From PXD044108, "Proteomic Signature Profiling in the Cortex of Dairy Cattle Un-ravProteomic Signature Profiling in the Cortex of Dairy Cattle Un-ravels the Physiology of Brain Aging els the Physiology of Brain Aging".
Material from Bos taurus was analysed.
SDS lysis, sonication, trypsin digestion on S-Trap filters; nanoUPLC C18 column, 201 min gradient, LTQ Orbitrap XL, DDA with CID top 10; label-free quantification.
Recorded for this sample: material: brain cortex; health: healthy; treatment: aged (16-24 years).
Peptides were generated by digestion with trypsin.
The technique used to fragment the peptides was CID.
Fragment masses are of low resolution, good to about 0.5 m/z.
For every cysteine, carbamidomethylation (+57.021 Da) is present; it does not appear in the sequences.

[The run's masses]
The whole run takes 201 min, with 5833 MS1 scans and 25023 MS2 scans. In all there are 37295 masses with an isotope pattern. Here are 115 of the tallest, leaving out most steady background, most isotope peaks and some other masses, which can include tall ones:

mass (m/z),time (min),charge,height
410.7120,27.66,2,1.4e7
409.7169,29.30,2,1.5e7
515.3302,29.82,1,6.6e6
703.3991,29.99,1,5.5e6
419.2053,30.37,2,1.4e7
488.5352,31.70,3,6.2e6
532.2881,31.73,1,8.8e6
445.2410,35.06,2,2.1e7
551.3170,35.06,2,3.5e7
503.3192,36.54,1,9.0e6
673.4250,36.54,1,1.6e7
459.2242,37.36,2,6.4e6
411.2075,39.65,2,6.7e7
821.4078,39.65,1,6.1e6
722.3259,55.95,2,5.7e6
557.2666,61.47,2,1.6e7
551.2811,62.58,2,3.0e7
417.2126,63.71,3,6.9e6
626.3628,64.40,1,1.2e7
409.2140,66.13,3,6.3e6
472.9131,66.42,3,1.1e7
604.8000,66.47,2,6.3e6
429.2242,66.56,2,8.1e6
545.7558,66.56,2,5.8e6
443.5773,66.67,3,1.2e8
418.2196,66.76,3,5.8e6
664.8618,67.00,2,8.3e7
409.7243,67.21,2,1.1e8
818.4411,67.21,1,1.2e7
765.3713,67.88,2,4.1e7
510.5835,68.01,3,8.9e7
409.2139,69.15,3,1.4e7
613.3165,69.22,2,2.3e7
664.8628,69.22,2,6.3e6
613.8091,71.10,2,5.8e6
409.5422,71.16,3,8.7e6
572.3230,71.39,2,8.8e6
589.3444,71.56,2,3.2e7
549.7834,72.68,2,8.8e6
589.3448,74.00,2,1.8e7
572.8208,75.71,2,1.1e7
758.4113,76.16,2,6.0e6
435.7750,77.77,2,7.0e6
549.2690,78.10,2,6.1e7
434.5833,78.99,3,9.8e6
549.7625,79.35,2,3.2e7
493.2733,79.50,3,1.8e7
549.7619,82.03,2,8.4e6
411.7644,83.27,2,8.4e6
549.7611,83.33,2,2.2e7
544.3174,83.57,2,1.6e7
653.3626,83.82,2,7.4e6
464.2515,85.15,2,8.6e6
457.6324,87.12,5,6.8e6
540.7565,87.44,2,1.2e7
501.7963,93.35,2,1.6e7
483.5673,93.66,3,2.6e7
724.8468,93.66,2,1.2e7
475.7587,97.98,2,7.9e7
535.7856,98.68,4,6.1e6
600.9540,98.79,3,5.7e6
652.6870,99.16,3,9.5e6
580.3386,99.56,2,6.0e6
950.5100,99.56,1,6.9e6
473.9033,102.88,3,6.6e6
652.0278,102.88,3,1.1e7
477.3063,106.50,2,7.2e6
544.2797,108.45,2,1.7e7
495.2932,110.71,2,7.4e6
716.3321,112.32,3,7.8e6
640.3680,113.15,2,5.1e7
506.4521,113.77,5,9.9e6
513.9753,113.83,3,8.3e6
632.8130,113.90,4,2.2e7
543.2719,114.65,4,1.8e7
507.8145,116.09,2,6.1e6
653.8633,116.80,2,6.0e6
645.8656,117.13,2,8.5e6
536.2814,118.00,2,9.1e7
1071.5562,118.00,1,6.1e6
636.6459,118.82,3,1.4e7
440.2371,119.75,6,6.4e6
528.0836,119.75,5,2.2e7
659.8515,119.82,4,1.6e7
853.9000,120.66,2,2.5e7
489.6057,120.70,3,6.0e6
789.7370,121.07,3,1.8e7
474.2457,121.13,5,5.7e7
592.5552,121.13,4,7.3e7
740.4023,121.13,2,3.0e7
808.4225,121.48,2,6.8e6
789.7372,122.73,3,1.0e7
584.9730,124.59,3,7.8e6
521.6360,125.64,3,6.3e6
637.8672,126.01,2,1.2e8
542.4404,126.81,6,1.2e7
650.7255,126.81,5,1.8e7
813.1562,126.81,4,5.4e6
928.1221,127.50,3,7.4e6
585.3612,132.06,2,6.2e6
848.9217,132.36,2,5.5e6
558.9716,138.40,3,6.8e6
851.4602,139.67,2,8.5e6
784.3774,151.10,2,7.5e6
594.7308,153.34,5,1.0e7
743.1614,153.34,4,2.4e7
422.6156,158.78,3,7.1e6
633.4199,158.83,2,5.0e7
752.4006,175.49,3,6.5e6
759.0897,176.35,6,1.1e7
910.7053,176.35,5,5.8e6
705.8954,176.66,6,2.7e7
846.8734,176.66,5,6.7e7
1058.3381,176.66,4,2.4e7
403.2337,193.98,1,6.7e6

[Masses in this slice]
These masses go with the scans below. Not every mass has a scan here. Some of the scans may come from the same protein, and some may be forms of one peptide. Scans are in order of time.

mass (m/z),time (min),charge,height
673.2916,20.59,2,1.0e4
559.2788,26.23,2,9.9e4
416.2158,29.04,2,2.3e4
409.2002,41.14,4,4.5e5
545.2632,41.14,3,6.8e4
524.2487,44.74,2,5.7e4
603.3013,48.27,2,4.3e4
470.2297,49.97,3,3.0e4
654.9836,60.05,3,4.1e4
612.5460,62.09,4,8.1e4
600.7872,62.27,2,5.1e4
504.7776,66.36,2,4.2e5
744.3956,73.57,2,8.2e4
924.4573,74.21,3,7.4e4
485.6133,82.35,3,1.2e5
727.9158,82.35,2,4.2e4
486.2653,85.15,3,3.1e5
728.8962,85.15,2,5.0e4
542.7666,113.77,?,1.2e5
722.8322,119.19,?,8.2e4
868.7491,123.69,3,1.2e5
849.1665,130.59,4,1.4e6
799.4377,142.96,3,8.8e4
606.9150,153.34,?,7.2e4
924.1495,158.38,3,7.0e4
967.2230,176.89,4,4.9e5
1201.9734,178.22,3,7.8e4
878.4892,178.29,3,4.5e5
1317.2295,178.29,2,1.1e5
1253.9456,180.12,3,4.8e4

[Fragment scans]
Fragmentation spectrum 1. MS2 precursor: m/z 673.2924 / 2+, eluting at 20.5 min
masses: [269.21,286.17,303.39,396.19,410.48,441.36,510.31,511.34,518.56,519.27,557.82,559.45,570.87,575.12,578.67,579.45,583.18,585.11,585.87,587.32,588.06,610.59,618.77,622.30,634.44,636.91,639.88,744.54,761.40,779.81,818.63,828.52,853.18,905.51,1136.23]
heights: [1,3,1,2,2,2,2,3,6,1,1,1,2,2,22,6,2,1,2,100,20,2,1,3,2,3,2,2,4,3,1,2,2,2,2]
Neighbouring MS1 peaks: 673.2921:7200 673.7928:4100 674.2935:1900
Peak assignments:
286.17  y2-NH3
303.39  y2
441.36  b5
511.34  b6-NH3
518.56  y4
578.67  y11-H2O 2+
587.32  y11 2+
761.40  y6
828.52  b9
905.51  y8
ID: GDPGNSGQDSQQR, 99%

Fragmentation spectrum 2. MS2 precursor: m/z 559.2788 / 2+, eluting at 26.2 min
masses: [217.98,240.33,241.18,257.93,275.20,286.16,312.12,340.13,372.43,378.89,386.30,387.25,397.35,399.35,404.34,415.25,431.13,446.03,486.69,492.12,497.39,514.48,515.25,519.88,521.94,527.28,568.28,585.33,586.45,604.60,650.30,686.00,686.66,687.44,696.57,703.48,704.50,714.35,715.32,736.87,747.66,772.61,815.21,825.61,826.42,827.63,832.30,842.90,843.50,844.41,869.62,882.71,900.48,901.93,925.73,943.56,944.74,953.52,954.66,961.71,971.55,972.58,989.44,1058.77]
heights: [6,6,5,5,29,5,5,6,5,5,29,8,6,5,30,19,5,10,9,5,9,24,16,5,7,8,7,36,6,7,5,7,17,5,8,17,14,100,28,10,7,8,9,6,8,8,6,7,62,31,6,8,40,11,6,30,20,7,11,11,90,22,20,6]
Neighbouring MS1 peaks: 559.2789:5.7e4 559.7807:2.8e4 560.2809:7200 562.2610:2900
Peak assignments:
275.20  y3
286.16  b2
386.30  y4-H2O
397.35  b3-H2O
404.34  y4
415.25  b3
497.39  b4-NH3
514.48  b4
568.28  b5-NH3
585.33  b5
703.48  y7
714.35  b6
715.32  b6 M+1
825.61  b7-H2O
826.42  b7-NH3
843.50  b7
844.41  b7 M+1
900.48  b8
943.56  y9-H2O or a9
953.52  b9-H2O
971.55  b9
972.58  b9 M+1
ID: REEVAEEGAK, 99%

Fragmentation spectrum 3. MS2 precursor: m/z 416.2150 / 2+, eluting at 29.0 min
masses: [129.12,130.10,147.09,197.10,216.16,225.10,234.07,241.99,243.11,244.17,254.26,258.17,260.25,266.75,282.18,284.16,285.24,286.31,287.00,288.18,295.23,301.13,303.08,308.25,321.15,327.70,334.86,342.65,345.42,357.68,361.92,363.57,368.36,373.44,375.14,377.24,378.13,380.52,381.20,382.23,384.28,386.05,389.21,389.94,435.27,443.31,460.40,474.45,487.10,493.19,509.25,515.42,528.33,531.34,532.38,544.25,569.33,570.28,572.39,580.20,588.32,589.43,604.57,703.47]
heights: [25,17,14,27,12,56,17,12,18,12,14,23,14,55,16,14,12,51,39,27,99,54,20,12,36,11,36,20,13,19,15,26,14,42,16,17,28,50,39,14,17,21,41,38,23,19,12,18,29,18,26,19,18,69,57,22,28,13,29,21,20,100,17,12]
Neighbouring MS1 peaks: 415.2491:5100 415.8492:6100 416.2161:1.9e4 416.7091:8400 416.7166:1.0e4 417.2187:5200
Peak assignments:
129.12  y1-H2O
147.09  y1
234.07  y2
243.11  b2
266.75  y5 2+
282.18  b3-H2O
295.23  y6 2+
321.15  y3
435.27  y4
532.38  y5
589.43  y6
ID: ELGPNSSK, 95%

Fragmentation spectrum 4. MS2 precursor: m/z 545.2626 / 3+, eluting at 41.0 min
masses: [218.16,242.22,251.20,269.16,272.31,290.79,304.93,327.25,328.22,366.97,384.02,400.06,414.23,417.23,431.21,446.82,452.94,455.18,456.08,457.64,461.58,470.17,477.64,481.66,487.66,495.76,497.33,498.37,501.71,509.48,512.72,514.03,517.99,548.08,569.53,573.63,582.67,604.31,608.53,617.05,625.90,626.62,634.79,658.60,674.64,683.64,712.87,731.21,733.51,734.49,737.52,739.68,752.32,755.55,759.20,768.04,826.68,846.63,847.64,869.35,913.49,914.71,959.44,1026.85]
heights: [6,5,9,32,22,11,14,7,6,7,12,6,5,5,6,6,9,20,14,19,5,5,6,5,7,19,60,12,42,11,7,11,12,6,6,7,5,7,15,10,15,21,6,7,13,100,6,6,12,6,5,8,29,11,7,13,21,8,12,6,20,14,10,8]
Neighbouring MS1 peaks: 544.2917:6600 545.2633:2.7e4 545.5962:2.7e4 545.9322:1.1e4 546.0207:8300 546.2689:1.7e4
Peak assignments:
251.20  b2-H2O
269.16  b2
272.31  y2
384.02  b3
455.18  b12 3+
457.64  y8 2+
495.76  b9-H2O 2+ or y13-H2O 3+
497.33  y4
498.37  y4 M+1
501.71  y13 3+
514.03  y9 2+
569.53  b10 2+
625.90  y11 2+
683.64  y12 2+
737.52  y6-H2O
752.32  y13 2+
755.55  y6
826.68  y7
913.49  y8
ID: MHDSHLSAEEPKPR, 99%

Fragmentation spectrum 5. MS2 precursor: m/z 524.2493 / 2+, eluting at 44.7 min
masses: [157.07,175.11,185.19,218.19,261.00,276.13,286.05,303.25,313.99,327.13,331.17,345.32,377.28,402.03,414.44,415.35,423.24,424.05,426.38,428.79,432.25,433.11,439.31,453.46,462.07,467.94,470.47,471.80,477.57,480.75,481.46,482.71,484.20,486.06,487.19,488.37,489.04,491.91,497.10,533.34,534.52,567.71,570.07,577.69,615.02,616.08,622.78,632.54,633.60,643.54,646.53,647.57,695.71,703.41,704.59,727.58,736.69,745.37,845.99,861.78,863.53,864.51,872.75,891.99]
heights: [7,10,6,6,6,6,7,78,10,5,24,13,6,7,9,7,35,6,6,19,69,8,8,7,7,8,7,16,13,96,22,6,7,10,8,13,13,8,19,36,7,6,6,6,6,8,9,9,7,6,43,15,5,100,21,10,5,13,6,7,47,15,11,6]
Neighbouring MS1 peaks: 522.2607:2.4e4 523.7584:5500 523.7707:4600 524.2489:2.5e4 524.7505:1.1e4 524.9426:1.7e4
Peak assignments:
175.11  y1
185.19  b2
303.25  y2
327.13  b3-H2O
345.32  b3
423.24  y7-H2O 2+
432.25  y3
433.11  y3 M+1
471.80  y8-H2O 2+
480.75  y8 2+
533.34  y4
534.52  y4 M+1
646.53  y5
647.57  y5 M+1
703.41  y6
704.59  y6 M+1
745.37  b7
863.53  y7
864.51  y7 M+1
ID: SPCGLTEQR, 99%

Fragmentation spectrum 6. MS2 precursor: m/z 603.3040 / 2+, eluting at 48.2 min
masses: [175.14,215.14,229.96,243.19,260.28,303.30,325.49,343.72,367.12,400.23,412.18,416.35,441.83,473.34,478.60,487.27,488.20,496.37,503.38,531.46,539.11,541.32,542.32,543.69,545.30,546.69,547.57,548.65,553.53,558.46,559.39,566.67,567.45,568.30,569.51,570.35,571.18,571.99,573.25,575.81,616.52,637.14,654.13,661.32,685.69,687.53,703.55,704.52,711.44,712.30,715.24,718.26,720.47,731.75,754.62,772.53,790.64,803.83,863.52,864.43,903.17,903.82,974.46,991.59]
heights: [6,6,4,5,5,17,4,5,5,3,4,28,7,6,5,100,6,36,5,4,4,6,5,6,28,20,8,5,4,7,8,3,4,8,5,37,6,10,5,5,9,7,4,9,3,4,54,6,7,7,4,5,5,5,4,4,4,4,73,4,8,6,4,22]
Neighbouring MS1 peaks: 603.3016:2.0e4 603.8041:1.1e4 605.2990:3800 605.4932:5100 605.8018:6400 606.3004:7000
Peak assignments:
175.14  y1
215.14  b2
303.30  y2
416.35  y3
496.37  y8 2+
503.38  b4
545.30  y4
546.69  y9 2+
573.25  b5-NH3
616.52  y5
661.32  b6
703.55  y6
704.52  y6 M+1
772.53  b7-H2O
863.52  y7
864.43  y7 M+1
991.59  y8
ID: ITQCSAEIQR, 99%

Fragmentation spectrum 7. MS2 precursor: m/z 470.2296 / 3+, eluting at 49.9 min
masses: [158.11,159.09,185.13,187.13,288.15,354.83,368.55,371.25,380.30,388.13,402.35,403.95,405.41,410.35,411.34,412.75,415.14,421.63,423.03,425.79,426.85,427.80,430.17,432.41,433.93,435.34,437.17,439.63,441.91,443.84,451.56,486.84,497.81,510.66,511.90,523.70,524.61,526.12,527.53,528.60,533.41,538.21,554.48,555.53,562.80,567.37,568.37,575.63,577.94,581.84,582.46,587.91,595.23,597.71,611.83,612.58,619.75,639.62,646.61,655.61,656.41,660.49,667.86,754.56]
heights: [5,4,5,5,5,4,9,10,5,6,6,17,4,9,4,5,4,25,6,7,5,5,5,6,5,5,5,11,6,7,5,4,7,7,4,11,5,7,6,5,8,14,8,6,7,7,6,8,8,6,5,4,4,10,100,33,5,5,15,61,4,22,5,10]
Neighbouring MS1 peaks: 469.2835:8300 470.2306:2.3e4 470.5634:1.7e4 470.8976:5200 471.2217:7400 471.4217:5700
Peak assignments:
187.13  b2
368.55  y6 2+
432.41  y3
611.83  y11 2+
655.61  y12 2+
ID: VSGGFPEESSKER, 90%

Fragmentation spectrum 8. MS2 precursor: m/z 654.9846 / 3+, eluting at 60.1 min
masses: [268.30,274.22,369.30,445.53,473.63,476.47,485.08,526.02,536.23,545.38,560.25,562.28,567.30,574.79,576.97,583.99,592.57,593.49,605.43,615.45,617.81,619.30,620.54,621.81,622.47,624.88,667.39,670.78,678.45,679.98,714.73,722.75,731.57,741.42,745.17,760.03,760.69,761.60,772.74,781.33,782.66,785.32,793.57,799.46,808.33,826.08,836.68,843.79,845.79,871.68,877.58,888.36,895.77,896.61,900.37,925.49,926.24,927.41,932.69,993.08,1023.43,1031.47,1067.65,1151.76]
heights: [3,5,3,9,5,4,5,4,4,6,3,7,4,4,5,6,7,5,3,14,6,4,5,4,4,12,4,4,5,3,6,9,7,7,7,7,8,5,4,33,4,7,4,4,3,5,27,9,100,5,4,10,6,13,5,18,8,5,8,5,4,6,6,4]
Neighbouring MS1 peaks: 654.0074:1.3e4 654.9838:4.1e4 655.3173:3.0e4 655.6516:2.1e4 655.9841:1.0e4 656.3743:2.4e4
Peak assignments:
274.22  b2
445.53  y4
722.75  y13-H2O 2+
731.57  y13 2+
760.03  b13 2+
781.33  y14 2+
836.68  y15-H2O 2+
845.79  y15 2+
925.49  y16 2+
932.69  b8
ID: LCEVEEGDKEDVDKAVK, 99%

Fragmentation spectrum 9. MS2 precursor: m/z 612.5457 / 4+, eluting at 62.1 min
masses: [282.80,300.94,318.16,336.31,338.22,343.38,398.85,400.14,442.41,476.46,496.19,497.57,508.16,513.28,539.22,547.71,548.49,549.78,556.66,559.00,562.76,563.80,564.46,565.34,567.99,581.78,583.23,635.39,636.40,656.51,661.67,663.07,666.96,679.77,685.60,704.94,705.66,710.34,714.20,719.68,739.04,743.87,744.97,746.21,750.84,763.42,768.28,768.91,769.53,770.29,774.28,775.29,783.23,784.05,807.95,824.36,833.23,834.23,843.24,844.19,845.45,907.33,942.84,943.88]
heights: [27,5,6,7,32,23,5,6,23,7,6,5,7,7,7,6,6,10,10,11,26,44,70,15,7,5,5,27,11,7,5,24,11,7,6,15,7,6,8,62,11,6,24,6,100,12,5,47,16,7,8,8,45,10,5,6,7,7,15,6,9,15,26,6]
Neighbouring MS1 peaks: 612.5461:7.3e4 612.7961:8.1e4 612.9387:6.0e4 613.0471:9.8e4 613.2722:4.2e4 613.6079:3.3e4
Peak assignments:
282.80  y4 2+
336.31  b3
338.22  y2
442.41  b7 2+
564.46  y4
565.34  y4 M+1
635.39  y5
636.40  y5 M+1
656.51  b11 2+
704.94  y17 3+ or b12-H2O 2+
750.84  y18 3+
763.42  y6
769.53  b13-H2O 2+
783.23  y13 2+
843.24  b14 2+
907.33  b15 2+
942.84  b16 2+
ID: VVHLYRN(deam)GKDQDEEQAPEYR, 80%; alternatively VVHLYR(cit)NGKDQDEEQAPEYR, 10%; alternatively VVHLYRNGKDQ(deam)DEEQAPEYR, 5%
Too few site-determining ions to place the modification firmly.

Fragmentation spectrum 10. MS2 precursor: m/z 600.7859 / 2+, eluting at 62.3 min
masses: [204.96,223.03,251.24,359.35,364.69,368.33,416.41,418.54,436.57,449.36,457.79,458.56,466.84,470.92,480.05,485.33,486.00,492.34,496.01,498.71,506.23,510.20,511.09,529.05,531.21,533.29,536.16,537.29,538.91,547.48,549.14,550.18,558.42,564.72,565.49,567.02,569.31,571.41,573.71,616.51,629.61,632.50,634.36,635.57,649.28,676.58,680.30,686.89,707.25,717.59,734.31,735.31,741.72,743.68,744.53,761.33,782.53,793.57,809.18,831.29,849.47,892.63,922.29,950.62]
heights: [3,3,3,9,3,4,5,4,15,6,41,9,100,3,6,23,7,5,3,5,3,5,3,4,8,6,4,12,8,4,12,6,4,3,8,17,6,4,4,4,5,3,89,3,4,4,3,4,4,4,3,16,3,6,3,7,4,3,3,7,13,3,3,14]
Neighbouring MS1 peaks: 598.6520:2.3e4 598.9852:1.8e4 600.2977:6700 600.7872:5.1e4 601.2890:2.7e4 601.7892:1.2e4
Peak assignments:
223.03  a2
251.24  b2
359.35  y7-H2O 2+
466.84  y9-H2O 2+
537.29  y5
549.14  b5-H2O
567.02  b5
634.36  y6
735.31  y7
761.33  b8-NH3
849.47  y8
950.62  y9
ID: YSTNTPGGTFR, 99%

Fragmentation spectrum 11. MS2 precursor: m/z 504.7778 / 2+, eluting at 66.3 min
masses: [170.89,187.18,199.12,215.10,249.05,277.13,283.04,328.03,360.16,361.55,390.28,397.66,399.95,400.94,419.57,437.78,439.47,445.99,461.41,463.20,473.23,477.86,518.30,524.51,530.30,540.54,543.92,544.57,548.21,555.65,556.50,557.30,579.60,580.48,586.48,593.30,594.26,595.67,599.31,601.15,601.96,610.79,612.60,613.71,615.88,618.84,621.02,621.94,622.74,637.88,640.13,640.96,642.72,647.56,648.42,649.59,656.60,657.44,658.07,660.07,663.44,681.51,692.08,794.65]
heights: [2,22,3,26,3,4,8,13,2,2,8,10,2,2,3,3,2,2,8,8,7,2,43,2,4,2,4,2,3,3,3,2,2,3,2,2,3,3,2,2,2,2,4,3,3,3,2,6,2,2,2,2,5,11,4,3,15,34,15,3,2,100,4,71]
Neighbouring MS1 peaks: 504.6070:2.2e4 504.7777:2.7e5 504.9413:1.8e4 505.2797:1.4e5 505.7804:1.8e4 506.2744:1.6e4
Peak assignments:
187.18  a2
215.10  b2
328.03  b3
390.28  y3
397.66  y7 2+
461.41  y4
518.30  y5
530.30  b5-H2O
663.44  y6-H2O
681.51  y6
794.65  y7
ID: TLIYGATNR, 99%

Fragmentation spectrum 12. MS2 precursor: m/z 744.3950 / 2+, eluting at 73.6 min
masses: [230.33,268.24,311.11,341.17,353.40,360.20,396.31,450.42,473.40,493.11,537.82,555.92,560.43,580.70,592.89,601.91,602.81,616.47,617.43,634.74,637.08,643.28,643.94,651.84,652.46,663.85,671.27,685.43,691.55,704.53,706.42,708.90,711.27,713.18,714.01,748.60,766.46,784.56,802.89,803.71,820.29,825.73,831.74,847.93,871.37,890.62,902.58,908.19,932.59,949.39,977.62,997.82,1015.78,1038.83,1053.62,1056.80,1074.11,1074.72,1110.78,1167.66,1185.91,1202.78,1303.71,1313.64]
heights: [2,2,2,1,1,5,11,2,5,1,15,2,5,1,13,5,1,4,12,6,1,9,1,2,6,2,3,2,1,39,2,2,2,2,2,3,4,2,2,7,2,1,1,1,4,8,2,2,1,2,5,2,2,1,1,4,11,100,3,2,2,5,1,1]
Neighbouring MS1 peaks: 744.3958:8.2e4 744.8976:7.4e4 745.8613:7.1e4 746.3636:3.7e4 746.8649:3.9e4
Peak assignments:
360.20  y3
396.31  b4-H2O
473.40  y4
537.82  y11 2+
560.43  y5
592.89  y12-H2O 2+
601.91  y12 2+
617.43  y6
643.28  y13-H2O 2+
652.46  y13 2+
704.53  y7
708.90  y14 2+
766.46  b8-H2O
784.56  b8
803.71  y8
871.37  b9
890.62  y9
977.62  y10
1015.78  b11
1056.80  y11-H2O
1074.72  y11
1110.78  b12-H2O
1202.78  y12
ID: ALTQPSSVSGSLGQR, 99%

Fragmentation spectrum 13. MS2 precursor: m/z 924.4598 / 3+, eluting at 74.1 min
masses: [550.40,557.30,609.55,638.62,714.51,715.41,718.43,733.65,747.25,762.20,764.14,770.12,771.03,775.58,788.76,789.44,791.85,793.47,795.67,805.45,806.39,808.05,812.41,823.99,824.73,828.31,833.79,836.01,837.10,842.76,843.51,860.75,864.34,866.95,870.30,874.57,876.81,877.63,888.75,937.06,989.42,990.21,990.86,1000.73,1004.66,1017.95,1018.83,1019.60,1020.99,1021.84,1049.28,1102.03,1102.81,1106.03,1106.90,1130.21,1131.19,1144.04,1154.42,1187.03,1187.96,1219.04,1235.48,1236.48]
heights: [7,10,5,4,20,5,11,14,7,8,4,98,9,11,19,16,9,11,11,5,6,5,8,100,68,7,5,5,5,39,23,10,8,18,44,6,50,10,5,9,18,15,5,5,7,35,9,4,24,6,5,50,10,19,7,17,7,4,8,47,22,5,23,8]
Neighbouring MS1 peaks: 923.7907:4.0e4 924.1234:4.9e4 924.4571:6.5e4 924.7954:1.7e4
Peak assignments: none
ID: no reliable match

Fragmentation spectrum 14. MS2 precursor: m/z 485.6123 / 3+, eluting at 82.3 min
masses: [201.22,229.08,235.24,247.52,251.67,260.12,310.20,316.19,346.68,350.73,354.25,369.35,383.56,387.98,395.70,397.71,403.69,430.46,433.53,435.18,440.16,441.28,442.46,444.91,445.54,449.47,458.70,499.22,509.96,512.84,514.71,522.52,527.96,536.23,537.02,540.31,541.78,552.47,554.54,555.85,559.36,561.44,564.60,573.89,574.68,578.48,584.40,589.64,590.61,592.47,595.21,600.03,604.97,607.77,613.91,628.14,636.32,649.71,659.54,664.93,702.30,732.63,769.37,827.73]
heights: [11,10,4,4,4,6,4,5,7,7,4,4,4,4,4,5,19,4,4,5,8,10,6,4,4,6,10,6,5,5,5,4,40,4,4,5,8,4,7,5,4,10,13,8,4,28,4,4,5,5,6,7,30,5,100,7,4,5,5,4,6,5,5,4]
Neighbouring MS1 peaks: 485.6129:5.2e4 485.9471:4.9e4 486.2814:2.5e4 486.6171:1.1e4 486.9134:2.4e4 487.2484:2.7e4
Peak assignments:
201.22  a2 or b4 2+
229.08  b2
403.69  y13-H2O 3+
527.96  y11 2+
578.48  y12 2+
604.97  y13-H2O 2+
613.91  y13 2+
ID: DLATGAVPASLKPSK, 90%

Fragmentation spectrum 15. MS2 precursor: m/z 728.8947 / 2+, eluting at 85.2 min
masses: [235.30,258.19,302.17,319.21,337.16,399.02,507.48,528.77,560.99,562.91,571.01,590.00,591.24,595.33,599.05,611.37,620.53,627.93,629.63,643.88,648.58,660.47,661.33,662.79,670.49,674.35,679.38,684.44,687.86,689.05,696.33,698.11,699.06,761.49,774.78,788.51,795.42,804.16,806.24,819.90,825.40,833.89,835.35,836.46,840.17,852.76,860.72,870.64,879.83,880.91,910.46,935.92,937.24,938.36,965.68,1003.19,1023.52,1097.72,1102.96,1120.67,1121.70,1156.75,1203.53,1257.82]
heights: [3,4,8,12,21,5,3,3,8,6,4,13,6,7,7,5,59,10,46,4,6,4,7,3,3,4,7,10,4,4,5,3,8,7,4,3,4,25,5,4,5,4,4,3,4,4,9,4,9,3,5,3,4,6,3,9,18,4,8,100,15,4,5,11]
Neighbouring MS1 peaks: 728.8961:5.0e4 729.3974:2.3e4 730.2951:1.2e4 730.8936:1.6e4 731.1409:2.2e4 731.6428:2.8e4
Peak assignments:
319.21  b3-H2O
337.16  b3
560.99  y10 2+
620.53  y11-H2O 2+
629.63  y11 2+
679.38  b6-NH3
684.44  y12-H2O 2+
696.33  b6
761.49  y7
860.72  y8
910.46  b8
1023.52  y9
1120.67  y10
1121.70  y10 M+1
1257.82  y11
ID: AQHPYVLTADTLK, 99%

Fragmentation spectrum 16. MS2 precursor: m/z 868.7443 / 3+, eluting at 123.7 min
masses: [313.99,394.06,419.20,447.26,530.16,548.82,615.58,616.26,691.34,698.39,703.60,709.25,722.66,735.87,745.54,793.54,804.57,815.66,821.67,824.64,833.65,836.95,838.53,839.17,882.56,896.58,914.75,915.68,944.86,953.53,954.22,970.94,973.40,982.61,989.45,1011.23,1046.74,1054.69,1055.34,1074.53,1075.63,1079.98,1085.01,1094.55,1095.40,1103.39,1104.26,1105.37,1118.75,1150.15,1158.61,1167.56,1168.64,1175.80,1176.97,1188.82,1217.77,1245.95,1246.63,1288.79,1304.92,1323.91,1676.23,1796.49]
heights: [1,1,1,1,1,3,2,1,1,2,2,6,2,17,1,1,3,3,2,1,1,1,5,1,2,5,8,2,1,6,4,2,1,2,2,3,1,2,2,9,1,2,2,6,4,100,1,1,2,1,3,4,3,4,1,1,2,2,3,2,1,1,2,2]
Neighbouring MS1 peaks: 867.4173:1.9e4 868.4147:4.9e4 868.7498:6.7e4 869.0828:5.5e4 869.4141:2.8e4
Peak assignments:
709.25  y12 2+
722.66  y6
735.87  y19 3+
838.53  y14 2+
953.53  y16 2+
1011.23  y17 2+
1103.39  y19 2+
1118.75  y9
1158.61  y20-H2O 2+
1167.56  y20 2+
1246.63  y10
1676.23  y14
ID: LGVEPSDDDCVAVQHVCTIVSFR as its M+1 isotope, 60%; alternatively LGVEPSDDDCVAVQ(deam)HVCTIVSFR, 20%
Either deamidation, or the instrument picked a heavier isotope.

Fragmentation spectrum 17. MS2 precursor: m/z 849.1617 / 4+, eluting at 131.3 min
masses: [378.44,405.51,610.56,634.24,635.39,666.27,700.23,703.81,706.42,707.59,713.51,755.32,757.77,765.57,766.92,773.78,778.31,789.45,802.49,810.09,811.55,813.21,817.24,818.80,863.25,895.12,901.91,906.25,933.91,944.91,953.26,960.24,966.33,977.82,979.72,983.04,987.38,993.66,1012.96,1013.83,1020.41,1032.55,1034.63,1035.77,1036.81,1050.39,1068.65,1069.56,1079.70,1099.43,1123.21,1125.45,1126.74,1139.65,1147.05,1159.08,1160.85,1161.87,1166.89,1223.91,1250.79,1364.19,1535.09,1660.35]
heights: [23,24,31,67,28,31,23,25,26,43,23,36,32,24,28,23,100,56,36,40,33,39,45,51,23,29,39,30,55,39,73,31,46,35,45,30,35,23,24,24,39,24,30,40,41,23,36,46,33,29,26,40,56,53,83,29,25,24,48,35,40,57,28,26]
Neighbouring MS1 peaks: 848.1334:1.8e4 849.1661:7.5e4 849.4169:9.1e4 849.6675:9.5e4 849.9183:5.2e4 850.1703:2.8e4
Peak assignments: none
ID: no reliable match

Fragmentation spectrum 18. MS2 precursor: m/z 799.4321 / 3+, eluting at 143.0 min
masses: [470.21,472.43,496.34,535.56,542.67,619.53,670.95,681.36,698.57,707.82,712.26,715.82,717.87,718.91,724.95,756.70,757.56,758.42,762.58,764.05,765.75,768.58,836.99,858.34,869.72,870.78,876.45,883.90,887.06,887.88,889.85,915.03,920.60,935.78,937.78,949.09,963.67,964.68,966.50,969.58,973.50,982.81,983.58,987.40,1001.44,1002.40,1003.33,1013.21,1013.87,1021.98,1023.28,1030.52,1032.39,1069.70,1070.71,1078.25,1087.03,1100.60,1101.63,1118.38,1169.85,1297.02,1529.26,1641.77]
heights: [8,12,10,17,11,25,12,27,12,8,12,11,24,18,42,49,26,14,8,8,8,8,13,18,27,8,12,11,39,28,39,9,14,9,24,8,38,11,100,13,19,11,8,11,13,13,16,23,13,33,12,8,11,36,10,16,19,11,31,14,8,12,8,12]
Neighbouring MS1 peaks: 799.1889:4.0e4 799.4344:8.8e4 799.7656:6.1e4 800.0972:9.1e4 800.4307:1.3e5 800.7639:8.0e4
Peak assignments:
472.43  y4
535.56  y9 2+
619.53  y5
698.57  y12 2+
756.70  y6
757.56  y6 M+1
869.72  y7
889.85  b15 2+
982.81  y8
1001.44  b8
1069.70  y9
1070.71  y9 M+1
1100.60  b9
1297.02  y11
ID: LREEEGTWVQVSLLHFVPTR, 90%

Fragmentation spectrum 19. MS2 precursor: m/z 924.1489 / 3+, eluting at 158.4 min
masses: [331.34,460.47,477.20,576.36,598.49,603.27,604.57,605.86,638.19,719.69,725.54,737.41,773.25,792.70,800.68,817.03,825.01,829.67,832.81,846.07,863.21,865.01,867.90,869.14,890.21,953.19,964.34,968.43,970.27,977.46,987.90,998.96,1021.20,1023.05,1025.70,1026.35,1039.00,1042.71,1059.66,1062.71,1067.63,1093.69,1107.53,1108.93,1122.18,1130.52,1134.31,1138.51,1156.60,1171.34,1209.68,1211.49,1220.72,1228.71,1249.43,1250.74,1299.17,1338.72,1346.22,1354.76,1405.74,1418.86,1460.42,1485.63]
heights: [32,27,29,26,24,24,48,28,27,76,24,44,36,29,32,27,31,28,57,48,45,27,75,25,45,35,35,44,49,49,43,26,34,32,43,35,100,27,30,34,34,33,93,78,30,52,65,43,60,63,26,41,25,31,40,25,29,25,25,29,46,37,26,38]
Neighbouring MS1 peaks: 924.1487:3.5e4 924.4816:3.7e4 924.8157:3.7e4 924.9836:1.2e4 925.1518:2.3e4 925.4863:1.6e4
Peak assignments:
331.34  y3
460.47  y4
604.57  y6
719.69  y7
832.81  y8
970.27  b19 2+
1107.53  y21 2+
1108.93  b12
1171.34  y23 2+
1249.43  b25 2+
ID: SVQN(deam)GAPAPVSVEKDVVFLIDGSEGVR, 65%

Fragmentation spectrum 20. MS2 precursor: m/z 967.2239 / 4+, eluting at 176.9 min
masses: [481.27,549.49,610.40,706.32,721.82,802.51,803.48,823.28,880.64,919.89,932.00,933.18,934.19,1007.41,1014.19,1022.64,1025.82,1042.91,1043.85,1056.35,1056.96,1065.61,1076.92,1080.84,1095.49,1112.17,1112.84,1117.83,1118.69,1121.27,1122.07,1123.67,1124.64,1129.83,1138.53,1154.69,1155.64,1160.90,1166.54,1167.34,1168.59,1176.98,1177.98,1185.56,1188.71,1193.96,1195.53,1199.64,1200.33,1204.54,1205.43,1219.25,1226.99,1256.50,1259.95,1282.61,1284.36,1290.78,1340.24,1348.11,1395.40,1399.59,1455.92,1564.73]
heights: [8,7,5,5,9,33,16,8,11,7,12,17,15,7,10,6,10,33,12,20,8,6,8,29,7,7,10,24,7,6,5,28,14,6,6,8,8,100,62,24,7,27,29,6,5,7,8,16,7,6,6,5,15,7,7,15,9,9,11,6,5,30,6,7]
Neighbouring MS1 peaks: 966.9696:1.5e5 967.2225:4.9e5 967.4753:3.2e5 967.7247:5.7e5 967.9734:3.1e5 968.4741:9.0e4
Peak assignments:
481.27  b5-NH3
549.49  y5
610.40  b6-NH3
721.82  y13 2+
802.51  y8
803.48  y8 M+1
880.64  y16 2+
933.18  y25 3+
1042.91  y28 3+
1056.35  y19 2+
1138.53  b11-H2O
1176.98  y21 2+
1226.99  y22 2+
1290.78  y23 2+
ID: VGNVQELSELSEQVLETLHDAMHETLCPGVTDVSK as its M+1 isotope, 55%

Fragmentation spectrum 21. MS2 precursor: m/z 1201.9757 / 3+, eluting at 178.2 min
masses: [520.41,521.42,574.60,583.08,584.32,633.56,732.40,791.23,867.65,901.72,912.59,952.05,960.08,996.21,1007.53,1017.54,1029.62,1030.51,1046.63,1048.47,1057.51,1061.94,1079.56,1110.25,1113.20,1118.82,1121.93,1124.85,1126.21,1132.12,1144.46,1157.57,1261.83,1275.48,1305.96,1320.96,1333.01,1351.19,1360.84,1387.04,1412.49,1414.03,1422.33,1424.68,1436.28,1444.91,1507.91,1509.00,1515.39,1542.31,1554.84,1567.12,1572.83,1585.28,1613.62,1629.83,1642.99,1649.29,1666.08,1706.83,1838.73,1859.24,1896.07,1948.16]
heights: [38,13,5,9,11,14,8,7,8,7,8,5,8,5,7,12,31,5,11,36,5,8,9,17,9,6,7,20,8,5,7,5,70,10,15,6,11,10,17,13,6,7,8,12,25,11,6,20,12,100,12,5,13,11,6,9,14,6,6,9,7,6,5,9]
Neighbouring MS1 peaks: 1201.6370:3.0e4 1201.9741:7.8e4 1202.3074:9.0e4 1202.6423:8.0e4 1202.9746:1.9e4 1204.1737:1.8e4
Peak assignments:
520.41  y4
521.42  y4 M+1
583.08  y10 2+
633.56  y5
996.21  b21-H2O 2+
1048.47  b22 2+
1113.20  b23-H2O 2+
1261.83  y11
1305.96  b15
1351.19  b27 2+
1360.84  y12
1387.04  b28 2+
1436.28  b29 2+
1507.91  y13
1542.31  b31 2+
1554.84  y29 2+
1896.07  b20
ID: GGAVPIGIGIGNADITEMQTLSFVPDFAVVIPTFR as its M+1 isotope, 90%

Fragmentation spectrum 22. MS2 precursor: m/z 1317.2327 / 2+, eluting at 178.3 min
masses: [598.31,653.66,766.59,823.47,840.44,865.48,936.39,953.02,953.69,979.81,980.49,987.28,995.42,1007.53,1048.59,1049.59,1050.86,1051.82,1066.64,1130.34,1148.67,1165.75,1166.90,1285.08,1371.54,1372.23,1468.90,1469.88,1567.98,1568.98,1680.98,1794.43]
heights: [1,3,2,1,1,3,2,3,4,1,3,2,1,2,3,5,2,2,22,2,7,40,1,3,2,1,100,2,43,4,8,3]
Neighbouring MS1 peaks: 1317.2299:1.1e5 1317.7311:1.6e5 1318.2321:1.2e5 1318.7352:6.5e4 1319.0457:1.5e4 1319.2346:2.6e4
Peak assignments:
598.31  b6
823.47  b8-NH3
840.44  b8
1048.59  b10-H2O
1049.59  b10-NH3
1066.64  b10
1148.67  b11-NH3
1165.75  b11
1166.90  b11 M+1
1285.08  y12
1468.90  y14
1469.88  y14 M+1
1567.98  y15
1568.98  y15 M+1
1680.98  y16
ID: NADPAELELIVPSPAFILVAESLPK, 90%

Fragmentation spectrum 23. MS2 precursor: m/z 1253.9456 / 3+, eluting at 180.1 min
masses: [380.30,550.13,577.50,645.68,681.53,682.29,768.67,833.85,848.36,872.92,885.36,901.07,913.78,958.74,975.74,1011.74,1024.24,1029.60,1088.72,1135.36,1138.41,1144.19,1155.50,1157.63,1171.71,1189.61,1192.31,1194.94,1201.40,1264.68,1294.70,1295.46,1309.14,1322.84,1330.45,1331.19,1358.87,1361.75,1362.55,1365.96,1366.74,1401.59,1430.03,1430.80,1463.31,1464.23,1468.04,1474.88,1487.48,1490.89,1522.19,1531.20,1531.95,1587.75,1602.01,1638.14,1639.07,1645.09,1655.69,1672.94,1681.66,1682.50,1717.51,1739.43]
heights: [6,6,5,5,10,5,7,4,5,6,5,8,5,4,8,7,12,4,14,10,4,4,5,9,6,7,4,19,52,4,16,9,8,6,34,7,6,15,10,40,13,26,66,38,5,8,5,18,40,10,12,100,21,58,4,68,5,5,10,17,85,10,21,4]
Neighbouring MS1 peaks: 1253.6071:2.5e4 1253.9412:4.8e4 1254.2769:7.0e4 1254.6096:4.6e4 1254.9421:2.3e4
Peak assignments:
380.30  b5-H2O
681.53  y12 2+ or b8-H2O
1024.24  y19 2+
1029.60  b12
1088.72  y20 2+
1138.41  y21 2+
1157.63  y10
1171.71  b14
1194.94  y22 2+ or y36-H2O 3+
1201.40  y36 3+
1294.70  y24 2+
1330.45  y25 2+
1361.75  y12
1365.96  y26 2+
1401.59  y27 2+
1430.03  y28 2+
1474.88  y13
1487.48  y29 2+
1522.19  y30-NH3 2+ or y30-H2O 2+
1531.20  y30 2+
1587.75  y31 2+
1638.14  y32 2+
1681.66  y33 2+
ID: TGPAASTLSDGAAAEALVESSEVAVIGFFKDMESDSAK as its M+1 isotope, 99%

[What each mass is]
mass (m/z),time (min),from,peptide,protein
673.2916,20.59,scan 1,GDPGNSGQDSQQR,COL6A3
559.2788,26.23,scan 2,REEVAEEGAK,MAP1A
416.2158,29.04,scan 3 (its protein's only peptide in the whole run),ELGPNSSK,CAPN1 (rests on one peptide)
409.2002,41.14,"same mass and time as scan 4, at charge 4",MHDSHLSAEEPKPR,SLC1A2
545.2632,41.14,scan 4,MHDSHLSAEEPKPR,SLC1A2
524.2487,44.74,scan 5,SPCGLTEQR,MAP1A
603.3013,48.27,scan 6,ITQCSAEIQR,STX7
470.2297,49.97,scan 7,VSGGFPEESSKER,STX7
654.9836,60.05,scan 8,LCEVEEGDKEDVDKAVK,ALDH1A1
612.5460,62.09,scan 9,VVHLYRN(deam)GKDQDEEQAPEYR (site uncertain),MOG
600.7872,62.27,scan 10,YSTNTPGGTFR,SYNPO
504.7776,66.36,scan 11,TLIYGATNR,Ig lamda chain variable region (A0A6B9SF49)
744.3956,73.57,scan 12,ALTQPSSVSGSLGQR,Ig lamda chain variable region (A0A6B9SF49)
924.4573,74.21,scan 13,unlabelled,-
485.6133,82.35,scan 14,DLATGAVPASLKPSK,MAP1A
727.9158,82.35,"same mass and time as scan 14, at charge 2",DLATGAVPASLKPSK,MAP1A
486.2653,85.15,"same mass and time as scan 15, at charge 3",AQHPYVLTADTLK,COL6A3
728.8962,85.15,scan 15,AQHPYVLTADTLK,COL6A3
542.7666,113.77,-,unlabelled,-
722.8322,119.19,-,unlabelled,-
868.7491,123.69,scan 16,LGVEPSDDDCVAVQHVCTIVSFR as its M+1 isotope (uncertain),"HK1, if the peptide is right"
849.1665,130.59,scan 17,unlabelled,-
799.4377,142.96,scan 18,LREEEGTWVQVSLLHFVPTR,MAG
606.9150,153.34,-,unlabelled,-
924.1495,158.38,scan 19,SVQN(deam)GAPAPVSVEKDVVFLIDGSEGVR (uncertain),"COL6A3, if the peptide is right"
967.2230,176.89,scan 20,VGNVQELSELSEQVLETLHDAMHETLCPGVTDVSK as its M+1 isotope (uncertain),"COL6A3, if the peptide is right"
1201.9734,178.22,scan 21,GGAVPIGIGIGNADITEMQTLSFVPDFAVVIPTFR as its M+1 isotope,COL6A3
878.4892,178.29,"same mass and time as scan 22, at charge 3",NADPAELELIVPSPAFILVAESLPK,COL6A3
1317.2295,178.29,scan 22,NADPAELELIVPSPAFILVAESLPK,COL6A3
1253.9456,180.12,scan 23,TGPAASTLSDGAAAEALVESSEVAVIGFFKDMESDSAK as its M+1 isotope,P4HB

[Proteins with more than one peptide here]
- Scans 1, 15, 21 and 22: 4 peptides of Collagen alpha-3(VI) chain (COL6A3, A0AAA9SV57). These scans cover residues 776-800, 957-991, 1718-1730 and 1954-1966 of its 3031 residues. Scans 19 and 20 may belong here too.
- Scans 2, 5 and 14: 3 peptides of Microtubule associated protein 1A (MAP1A, A0A3Q1M9Z4). These scans cover residues 536-550, 575-584 and 1404-1412 of its 3122 residues.
- Scans 6 and 7: 2 peptides of Syntaxin-7 (STX7, Q3ZBT5). These scans cover residues 25-34 and 128-140 of its 261 residues.
- Scans 11 and 12: 2 peptides of Ig lamda chain variable region (A0A6B9SF49). These scans cover residues 5-19 and 50-58 of its 113 residues.